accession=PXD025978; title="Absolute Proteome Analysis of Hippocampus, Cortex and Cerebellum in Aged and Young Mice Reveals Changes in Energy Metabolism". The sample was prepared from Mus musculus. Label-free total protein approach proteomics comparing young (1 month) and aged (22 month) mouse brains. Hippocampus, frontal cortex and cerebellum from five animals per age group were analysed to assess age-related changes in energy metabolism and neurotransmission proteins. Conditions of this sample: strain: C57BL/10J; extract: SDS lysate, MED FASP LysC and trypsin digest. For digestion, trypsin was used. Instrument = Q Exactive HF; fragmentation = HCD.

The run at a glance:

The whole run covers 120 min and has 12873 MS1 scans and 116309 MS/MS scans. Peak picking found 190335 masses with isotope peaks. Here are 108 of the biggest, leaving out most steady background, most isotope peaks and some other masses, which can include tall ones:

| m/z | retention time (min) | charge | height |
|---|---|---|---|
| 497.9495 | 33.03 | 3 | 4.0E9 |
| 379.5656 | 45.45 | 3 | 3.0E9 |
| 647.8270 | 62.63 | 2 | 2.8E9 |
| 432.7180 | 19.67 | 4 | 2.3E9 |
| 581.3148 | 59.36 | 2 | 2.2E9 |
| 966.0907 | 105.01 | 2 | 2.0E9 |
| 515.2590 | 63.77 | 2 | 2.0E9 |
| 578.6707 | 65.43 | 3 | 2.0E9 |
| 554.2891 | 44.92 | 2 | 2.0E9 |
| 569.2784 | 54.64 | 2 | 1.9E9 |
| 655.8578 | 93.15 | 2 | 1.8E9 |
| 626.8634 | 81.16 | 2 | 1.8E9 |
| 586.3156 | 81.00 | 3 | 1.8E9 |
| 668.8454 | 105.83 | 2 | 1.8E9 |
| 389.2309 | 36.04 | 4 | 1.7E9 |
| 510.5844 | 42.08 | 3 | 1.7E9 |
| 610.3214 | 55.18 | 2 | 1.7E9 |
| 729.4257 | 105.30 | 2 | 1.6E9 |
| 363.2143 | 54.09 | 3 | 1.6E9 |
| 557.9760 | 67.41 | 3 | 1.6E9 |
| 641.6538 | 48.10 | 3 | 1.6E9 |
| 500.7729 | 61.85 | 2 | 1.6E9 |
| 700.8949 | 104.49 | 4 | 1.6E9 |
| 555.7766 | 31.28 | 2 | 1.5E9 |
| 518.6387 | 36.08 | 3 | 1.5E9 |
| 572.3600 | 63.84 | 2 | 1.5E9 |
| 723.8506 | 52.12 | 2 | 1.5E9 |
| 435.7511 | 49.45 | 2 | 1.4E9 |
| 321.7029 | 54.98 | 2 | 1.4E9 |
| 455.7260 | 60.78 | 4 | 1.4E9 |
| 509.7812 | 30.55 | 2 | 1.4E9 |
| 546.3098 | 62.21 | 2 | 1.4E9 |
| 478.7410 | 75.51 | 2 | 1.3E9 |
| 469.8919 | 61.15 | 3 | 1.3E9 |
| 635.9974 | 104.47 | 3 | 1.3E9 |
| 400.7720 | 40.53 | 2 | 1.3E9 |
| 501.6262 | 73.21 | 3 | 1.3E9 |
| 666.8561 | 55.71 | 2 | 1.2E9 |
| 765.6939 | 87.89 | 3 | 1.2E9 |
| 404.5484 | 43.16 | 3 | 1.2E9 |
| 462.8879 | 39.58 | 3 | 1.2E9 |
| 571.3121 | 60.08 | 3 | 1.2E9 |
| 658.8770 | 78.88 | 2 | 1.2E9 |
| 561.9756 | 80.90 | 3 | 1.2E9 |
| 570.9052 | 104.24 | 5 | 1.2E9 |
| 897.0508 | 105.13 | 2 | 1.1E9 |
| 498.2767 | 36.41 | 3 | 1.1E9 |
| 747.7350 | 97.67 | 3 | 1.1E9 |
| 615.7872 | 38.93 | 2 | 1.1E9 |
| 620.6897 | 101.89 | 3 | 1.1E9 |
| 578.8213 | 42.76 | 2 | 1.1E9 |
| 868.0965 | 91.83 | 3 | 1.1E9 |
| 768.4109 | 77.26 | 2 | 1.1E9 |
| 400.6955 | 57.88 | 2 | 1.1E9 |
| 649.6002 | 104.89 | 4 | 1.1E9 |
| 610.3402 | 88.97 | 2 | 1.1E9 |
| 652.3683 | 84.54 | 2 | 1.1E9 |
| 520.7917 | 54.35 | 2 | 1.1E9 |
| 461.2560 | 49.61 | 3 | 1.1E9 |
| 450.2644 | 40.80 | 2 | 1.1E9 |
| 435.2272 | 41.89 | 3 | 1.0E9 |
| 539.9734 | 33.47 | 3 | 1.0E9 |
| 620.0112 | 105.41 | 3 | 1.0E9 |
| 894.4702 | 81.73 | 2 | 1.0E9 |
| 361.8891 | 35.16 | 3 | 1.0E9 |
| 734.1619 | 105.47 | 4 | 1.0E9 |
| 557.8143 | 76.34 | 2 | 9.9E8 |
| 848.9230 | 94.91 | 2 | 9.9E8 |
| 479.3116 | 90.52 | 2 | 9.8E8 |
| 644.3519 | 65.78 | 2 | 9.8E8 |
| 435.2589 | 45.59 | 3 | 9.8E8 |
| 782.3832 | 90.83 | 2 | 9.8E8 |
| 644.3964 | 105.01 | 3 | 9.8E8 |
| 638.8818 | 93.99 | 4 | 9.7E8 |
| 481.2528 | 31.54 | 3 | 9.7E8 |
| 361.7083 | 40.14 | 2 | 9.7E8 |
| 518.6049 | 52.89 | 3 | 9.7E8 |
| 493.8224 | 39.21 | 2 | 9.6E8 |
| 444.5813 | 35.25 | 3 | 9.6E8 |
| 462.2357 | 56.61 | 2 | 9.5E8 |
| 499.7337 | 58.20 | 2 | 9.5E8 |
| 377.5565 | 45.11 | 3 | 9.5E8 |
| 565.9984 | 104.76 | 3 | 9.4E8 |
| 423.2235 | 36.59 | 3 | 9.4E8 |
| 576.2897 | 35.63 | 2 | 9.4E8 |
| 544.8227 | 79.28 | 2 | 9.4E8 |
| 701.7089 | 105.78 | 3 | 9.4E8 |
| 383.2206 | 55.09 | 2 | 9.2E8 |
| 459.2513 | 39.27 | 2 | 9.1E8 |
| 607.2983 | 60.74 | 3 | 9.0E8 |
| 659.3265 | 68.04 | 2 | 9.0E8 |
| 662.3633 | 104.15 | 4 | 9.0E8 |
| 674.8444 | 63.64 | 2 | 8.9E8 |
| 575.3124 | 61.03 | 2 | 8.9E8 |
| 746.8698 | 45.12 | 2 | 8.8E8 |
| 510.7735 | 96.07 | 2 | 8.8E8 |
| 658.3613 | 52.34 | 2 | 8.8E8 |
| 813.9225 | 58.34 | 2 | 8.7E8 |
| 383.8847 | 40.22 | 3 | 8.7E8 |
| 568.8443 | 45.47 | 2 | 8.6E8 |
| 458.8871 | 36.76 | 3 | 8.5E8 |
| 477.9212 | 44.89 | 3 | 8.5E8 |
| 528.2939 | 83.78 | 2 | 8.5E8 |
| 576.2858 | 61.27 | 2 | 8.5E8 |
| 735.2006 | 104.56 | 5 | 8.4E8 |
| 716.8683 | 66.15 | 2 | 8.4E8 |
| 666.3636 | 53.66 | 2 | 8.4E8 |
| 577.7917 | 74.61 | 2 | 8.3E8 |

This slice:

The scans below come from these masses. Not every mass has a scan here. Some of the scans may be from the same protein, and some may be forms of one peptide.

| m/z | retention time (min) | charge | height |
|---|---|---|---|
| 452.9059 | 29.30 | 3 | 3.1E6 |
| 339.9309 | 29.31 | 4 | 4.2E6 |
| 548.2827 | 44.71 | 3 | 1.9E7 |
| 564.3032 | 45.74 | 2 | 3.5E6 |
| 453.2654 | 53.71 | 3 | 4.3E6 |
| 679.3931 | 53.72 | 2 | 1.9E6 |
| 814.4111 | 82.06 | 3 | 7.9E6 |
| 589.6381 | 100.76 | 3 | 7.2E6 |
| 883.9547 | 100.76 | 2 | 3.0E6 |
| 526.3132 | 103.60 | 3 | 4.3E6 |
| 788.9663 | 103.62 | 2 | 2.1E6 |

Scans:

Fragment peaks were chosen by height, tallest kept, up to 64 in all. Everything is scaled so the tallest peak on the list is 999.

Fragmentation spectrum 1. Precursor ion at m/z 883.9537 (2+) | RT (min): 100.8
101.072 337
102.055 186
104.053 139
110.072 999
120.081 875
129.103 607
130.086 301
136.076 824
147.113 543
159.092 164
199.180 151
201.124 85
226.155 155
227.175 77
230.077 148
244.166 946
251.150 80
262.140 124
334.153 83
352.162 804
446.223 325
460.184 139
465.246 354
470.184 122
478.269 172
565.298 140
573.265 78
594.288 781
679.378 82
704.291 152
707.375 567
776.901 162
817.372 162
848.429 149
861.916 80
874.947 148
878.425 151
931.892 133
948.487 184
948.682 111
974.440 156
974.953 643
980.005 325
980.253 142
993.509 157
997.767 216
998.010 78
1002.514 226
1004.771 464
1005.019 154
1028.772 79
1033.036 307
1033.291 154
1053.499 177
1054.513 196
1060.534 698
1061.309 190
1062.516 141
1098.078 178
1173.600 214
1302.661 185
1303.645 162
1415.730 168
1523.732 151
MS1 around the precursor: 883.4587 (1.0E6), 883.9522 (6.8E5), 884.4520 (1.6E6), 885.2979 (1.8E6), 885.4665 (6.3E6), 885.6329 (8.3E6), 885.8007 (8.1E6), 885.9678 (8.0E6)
Candidates: {"DVHLEIPDAADSFIPK": "90%"}
From: RAB11-binding protein RELCH (Relch, Q148V7)
Fragment annotation:
| m/z | ion |
|---|---|
| 147.113 | y1 |
| 244.166 | y2 |
| 1060.534 | y10 |
| 1173.600 | y11 |
| 1302.661 | y12 |
| 1415.730 | y13 |
| 776.901 | y14++ |
| 352.162 | b3 |
| 465.246 | b4 |
| 594.288 | b5 |
| 707.375 | b6 |
| 1523.732 | b14 |
| 129.103 | y1-H2O |
| 130.086 | y1-NH3 |
| 226.155 | y2-H2O |
| 334.153 | b3-H2O |
| 679.378 | a6 |
| 874.947 | precursor-H2O++ |
| 251.150 | int HL |
| 102.055 | imm E |
| 110.072 | imm H |
| 120.081 | imm F |

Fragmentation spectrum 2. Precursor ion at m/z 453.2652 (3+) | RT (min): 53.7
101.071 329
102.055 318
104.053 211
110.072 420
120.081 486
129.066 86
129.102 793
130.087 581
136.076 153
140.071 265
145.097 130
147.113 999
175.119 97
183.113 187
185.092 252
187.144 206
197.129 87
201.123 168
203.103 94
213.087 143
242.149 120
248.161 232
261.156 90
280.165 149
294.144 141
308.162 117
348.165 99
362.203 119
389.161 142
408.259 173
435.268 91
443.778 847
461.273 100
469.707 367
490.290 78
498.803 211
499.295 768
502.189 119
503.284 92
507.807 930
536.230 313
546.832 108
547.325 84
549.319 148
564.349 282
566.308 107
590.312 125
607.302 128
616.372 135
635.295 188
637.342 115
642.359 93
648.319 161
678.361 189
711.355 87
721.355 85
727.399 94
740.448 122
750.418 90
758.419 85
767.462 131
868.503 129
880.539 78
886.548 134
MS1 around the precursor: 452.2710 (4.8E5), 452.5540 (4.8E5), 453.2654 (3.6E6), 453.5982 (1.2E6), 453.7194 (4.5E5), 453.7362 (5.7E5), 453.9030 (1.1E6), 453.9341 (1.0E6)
Candidates: {"ETIQALRANLTK": "99%"}
From: RAB11-binding protein RELCH (Relch, Q148V7)
Fragment annotation:
| m/z | ion |
|---|---|
| 147.113 | y1 |
| 248.161 | y2 |
| 408.259 | y7++ |
| 886.548 | y8 |
| 443.778 | y8++ |
| 507.807 | y9++ |
| 564.349 | y10++ |
| 129.102 | y1-H2O |
| 130.087 | y1-NH3 |
| 435.268 | y8-NH3++ |
| 498.803 | y9-H2O++ |
| 499.295 | y9-NH3++ |
| 213.087 | b2-H2O |
| 102.055 | a1 |
| 203.103 | a2 |
| 242.149 | int IQ |
| 101.071 | imm Q |
Probably co-isolated: RCEFVMEVTNK/3 at m/z 452.55, with y2 261.156, y3 362.203, b3 389.161, y4 461.273, b4 536.230, y5 590.312, b5 635.295, y6 721.355

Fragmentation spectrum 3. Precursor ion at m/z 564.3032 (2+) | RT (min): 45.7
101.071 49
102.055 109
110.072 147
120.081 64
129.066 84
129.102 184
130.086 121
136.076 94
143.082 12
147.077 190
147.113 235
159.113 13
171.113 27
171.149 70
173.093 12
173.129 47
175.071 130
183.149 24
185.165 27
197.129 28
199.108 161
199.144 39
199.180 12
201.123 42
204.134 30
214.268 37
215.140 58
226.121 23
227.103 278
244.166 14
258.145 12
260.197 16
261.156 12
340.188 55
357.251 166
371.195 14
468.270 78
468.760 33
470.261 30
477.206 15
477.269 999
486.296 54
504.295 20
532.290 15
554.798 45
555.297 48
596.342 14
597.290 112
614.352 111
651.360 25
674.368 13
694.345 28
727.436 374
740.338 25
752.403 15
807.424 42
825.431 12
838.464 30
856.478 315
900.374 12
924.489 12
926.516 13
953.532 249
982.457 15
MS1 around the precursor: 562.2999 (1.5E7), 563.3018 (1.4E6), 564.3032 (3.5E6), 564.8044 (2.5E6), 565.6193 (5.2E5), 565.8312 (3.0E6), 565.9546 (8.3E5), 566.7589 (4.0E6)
Candidates: {"SSPEIQEPIK": "99%"}
From: RAB11-binding protein RELCH (Relch, Q148V7)
Fragment annotation:
| m/z | ion |
|---|---|
| 147.113 | y1 |
| 260.197 | y2 |
| 357.251 | y3 |
| 486.296 | y4 |
| 614.352 | y5 |
| 727.436 | y6 |
| 856.478 | y7 |
| 953.532 | y8 |
| 477.269 | y8++ |
| 175.071 | b2 |
| 129.102 | y1-H2O |
| 130.086 | y1-NH3 |
| 596.342 | y5-H2O |
| 838.464 | y7-H2O |
| 468.760 | y8-NH3++ |
| 147.077 | a2 |
| 555.297 | precursor-H2O++ |
| 199.108 | int PE-CO |
| 227.103 | int PE |
| 340.188 | int PEI |
| 371.195 | int EIQ |
| 597.290 | int PEIQE |
| 694.345 | int PEIQEP |
| 101.071 | imm Q |
| 102.055 | imm E |

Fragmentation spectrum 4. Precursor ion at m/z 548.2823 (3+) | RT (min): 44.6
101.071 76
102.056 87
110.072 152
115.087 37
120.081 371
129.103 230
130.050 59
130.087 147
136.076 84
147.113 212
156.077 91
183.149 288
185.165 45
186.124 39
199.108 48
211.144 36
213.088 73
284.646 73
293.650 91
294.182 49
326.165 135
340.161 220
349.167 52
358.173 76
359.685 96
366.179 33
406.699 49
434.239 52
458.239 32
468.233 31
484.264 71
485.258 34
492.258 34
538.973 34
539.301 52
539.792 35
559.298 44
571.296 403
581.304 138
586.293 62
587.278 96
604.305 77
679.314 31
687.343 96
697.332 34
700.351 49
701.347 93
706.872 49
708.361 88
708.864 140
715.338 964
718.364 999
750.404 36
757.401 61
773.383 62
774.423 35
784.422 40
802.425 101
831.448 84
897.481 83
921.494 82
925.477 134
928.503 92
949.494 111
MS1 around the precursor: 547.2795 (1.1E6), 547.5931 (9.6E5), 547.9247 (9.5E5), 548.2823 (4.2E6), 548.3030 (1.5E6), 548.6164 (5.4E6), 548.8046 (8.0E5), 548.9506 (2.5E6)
Candidates: unassigned

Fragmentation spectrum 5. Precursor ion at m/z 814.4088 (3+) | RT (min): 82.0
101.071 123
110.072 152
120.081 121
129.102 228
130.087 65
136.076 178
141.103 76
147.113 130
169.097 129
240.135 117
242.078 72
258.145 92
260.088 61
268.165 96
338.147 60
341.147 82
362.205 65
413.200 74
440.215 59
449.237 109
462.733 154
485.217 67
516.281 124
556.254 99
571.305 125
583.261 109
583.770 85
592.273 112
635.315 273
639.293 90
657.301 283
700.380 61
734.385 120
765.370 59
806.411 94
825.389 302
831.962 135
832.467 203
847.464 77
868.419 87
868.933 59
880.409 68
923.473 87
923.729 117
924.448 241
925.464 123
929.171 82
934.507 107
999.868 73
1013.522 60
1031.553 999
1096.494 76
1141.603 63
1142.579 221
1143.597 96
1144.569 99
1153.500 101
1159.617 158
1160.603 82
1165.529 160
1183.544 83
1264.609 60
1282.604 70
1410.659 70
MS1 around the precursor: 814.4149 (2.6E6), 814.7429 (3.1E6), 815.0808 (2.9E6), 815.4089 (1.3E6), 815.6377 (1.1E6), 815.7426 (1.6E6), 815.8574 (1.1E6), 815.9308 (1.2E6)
Candidates: {"AEHFATPAVGDSVQPSLVWSSQK": "99%"}
From: RAB11-binding protein RELCH (Relch, Q148V7)
Fragment annotation:
| m/z | ion |
|---|---|
| 147.113 | y1 |
| 362.205 | y3 |
| 449.237 | y4 |
| 635.315 | y5 |
| 734.385 | y6 |
| 847.464 | y7 |
| 934.507 | y8 |
| 1031.553 | y9 |
| 516.281 | y9++ |
| 1159.617 | y10 |
| 338.147 | b3 |
| 485.217 | b4 |
| 556.254 | b5 |
| 657.301 | b6 |
| 825.389 | b8 |
| 413.200 | b8++ |
| 924.448 | b9 |
| 462.733 | b9++ |
| 1096.494 | b11 |
| 1183.544 | b12 |
| 592.273 | b12++ |
| 1282.604 | b13 |
| 1410.659 | b14 |
| 129.102 | y1-H2O |
| 130.087 | y1-NH3 |
| 258.145 | y2-NH3 |
| 1141.603 | y10-H2O |
| 1142.579 | y10-NH3 |
| 571.305 | y10-H2O++ |
| 639.293 | b6-H2O |
| 1165.529 | b12-H2O |
| 583.261 | b12-H2O++ |
| 1264.609 | b13-H2O |
| 141.103 | int PA-CO |
| 169.097 | int PA |
| 242.078 | int GDS-H2O |
| 260.088 | int GDS |
| 268.165 | int PAV |
| 440.215 | int PAVGD |
| 101.071 | imm Q |
| 110.072 | imm H |
| 120.081 | imm F |

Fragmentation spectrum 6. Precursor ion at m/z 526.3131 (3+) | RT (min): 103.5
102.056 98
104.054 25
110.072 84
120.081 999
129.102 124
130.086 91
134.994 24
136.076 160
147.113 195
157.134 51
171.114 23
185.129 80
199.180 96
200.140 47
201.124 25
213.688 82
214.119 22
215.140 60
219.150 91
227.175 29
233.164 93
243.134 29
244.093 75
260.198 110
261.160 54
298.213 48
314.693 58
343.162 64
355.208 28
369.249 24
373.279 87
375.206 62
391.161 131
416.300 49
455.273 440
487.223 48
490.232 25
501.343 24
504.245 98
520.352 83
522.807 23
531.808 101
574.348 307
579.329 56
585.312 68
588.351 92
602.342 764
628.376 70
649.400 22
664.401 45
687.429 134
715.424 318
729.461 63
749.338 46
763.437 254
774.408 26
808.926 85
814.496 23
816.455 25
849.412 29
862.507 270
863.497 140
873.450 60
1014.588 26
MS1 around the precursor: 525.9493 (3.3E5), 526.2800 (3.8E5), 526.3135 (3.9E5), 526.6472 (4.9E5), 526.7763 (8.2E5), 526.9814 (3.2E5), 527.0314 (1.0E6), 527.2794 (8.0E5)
Candidates: {"RALNFLVNEFLLK": "99%"}
From: RAB11-binding protein RELCH (Relch, Q148V7)
Fragment annotation:
| m/z | ion |
|---|---|
| 147.113 | y1 |
| 260.198 | y2 |
| 373.279 | y3 |
| 520.352 | y4 |
| 649.400 | y5 |
| 763.437 | y6 |
| 862.507 | y7 |
| 455.273 | b4 |
| 602.342 | b5 |
| 715.424 | b6 |
| 814.496 | b7 |
| 129.102 | y1-H2O |
| 130.086 | y1-NH3 |
| 585.312 | b5-NH3 |
| 574.348 | a5 |
| 687.429 | a6 |
| 157.134 | int AL-CO |
| 185.129 | int AL |
| 199.180 | int LL-CO |
| 214.119 | int VN |
| 227.175 | int LL |
| 233.164 | int FL-CO |
| 244.093 | int NE |
| 261.160 | int FL |
| 343.162 | int VNE |
| 375.206 | int LNF |
| 391.161 | int NEF |
| 490.232 | int VNEF |
| 504.245 | int NEFL |
| 102.056 | imm E |
| 120.081 | imm F |

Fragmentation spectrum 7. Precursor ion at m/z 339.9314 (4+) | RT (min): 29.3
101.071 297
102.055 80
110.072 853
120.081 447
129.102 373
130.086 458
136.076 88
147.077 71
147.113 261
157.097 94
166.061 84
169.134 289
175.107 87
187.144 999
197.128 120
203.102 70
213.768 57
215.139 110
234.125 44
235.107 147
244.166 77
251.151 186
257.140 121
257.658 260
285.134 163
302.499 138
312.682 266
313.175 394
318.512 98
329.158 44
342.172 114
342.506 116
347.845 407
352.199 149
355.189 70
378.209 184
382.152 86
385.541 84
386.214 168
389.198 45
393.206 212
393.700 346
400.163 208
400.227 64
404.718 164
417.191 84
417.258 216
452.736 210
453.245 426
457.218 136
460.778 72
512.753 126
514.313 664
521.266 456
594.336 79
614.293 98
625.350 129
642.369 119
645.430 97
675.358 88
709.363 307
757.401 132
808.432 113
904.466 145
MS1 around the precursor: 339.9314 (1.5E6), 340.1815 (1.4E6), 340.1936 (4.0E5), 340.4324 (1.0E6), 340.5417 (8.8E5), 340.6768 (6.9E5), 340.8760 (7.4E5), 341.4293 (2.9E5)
Candidates: {"TTLHFDQPNRK": "99%"}
From: RAB11-binding protein RELCH (Relch, Q148V7)
Fragment annotation:
| m/z | ion |
|---|---|
| 147.113 | y1 |
| 417.258 | y3 |
| 514.313 | y4 |
| 257.658 | y4++ |
| 642.369 | y5 |
| 757.401 | y6 |
| 904.466 | y7 |
| 452.736 | y7++ |
| 521.266 | y8++ |
| 347.845 | y8+++ |
| 385.541 | y9+++ |
| 203.102 | b2 |
| 453.245 | b4 |
| 129.102 | y1-H2O |
| 130.086 | y1-NH3 |
| 400.227 | y3-NH3 |
| 313.175 | y5-NH3++ |
| 512.753 | y8-NH3++ |
| 175.107 | a2 |
| 187.144 | int TL-CO |
| 197.128 | int TL-H2O |
| 215.139 | int TL |
| 251.151 | int LH |
| 257.140 | int HF-CO |
| 285.134 | int HF |
| 352.199 | int TLH |
| 400.163 | int HFD |
| 101.071 | imm Q |
| 110.072 | imm H |
| 120.081 | imm F |

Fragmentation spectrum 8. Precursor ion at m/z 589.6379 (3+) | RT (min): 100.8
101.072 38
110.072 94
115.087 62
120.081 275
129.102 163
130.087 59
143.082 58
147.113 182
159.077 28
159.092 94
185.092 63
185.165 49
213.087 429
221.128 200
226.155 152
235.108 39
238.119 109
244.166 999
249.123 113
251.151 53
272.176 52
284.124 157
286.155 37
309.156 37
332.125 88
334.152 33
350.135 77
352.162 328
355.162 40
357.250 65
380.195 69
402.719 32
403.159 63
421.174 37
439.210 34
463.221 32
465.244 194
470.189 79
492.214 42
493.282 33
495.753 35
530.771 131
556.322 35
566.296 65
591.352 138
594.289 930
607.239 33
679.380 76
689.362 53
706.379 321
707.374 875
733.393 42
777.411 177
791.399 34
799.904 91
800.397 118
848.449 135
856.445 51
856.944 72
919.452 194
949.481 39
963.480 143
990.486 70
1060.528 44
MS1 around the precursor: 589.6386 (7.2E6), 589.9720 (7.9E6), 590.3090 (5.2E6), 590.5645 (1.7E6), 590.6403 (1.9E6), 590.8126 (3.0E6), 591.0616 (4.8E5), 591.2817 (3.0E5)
Same neutral mass as scan 1, in a different charge state and at about the same time. The peaks in common include that scan's b3, b4, b5, b6, y1, y2 and y10.
Candidates: {"DVHLEIPDAADSFIPK": "99%"}
From: RAB11-binding protein RELCH (Relch, Q148V7)
Fragment annotation:
| m/z | ion |
|---|---|
| 147.113 | y1 |
| 244.166 | y2 |
| 357.250 | y3 |
| 591.352 | y5 |
| 706.379 | y6 |
| 777.411 | y7 |
| 848.449 | y8 |
| 963.480 | y9 |
| 1060.528 | y10 |
| 530.771 | y10++ |
| 352.162 | b3 |
| 465.244 | b4 |
| 594.289 | b5 |
| 707.374 | b6 |
| 402.719 | b7++ |
| 919.452 | b8 |
| 990.486 | b9 |
| 495.753 | b9++ |
| 129.102 | y1-H2O |
| 130.087 | y1-NH3 |
| 226.155 | y2-H2O |
| 334.152 | b3-H2O |
| 689.362 | b6-H2O |
| 566.296 | a5 |
| 679.380 | a6 |
| 115.087 | int AA-CO |
| 143.082 | int AA |
| 185.092 | int PD-CO |
| 213.087 | int PD |
| 235.108 | int SF |
| 251.151 | int HL |
| 284.124 | int PDA |
| 332.125 | int DSF-H2O |
| 350.135 | int DSF |
| 355.162 | int PDAA |
| 380.195 | int HLE |
| 421.174 | int ADSF |
| 463.221 | int DSFI |
| 470.189 | int PDAAD |
| 110.072 | imm H |
| 120.081 | imm F |

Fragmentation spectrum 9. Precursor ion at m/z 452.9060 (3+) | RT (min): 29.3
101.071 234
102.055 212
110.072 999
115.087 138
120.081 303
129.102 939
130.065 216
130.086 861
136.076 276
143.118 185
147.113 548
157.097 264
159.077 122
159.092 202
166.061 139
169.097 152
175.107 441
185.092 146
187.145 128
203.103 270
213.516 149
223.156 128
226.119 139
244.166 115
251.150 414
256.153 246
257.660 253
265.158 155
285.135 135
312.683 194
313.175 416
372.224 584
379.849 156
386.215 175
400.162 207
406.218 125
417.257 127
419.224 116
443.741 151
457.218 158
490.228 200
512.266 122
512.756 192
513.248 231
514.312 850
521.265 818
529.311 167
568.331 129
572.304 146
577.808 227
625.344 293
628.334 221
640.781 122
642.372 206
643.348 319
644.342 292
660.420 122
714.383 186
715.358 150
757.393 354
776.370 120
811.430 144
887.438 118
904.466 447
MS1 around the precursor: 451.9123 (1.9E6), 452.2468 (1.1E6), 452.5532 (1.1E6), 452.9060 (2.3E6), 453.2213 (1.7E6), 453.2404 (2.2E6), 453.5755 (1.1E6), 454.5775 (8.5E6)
The same neutral mass as scan 7, in a different charge state and at about the same time. Recurring here: scan 7's y1, y3, y4, y4++, y5, y6, y7 and y8++.
Candidates: {"TTLHFDQPNRK": "99%"}
From: RAB11-binding protein RELCH (Relch, Q148V7)
Fragment annotation:
| m/z | ion |
|---|---|
| 147.113 | y1 |
| 417.257 | y3 |
| 514.312 | y4 |
| 257.660 | y4++ |
| 642.372 | y5 |
| 757.393 | y6 |
| 904.466 | y7 |
| 521.265 | y8++ |
| 577.808 | y9++ |
| 628.334 | y10++ |
| 419.224 | y10+++ |
| 203.103 | b2 |
| 129.102 | y1-H2O |
| 130.086 | y1-NH3 |
| 625.344 | y5-NH3 |
| 313.175 | y5-NH3++ |
| 887.438 | y7-NH3 |
| 512.266 | y8-H2O++ |
| 512.756 | y8-NH3++ |
| 185.092 | b2-H2O |
| 175.107 | a2 |
| 223.156 | int LH-CO |
| 226.119 | int QP |
| 251.150 | int LH |
| 285.135 | int HF |
| 400.162 | int HFD |
| 513.248 | int LHFD |
| 101.071 | imm Q |
| 110.072 | imm H |
| 120.081 | imm F |

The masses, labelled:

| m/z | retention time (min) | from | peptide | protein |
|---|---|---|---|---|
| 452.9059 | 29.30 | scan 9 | TTLHFDQPNRK | Relch |
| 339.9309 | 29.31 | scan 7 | TTLHFDQPNRK | Relch |
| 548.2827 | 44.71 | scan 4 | unassigned | - |
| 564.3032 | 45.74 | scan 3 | SSPEIQEPIK | Relch |
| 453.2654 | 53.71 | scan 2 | ETIQALRANLTK | Relch |
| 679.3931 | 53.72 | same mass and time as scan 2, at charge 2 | ETIQALRANLTK | Relch |
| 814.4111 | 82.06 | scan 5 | AEHFATPAVGDSVQPSLVWSSQK | Relch |
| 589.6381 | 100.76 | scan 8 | DVHLEIPDAADSFIPK | Relch |
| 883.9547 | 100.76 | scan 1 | DVHLEIPDAADSFIPK | Relch |
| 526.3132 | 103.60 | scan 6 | RALNFLVNEFLLK | Relch |
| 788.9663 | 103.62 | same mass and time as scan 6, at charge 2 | RALNFLVNEFLLK | Relch |

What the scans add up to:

- Scans 1, 2, 3, 5, 6, 7, 8 and 9: 6 peptides of RAB11-binding protein RELCH (Relch, Q148V7). These scans cover residues 216-227, 243-252, 257-269, 392-414, 435-450 and 474-484 of its 1216 residues.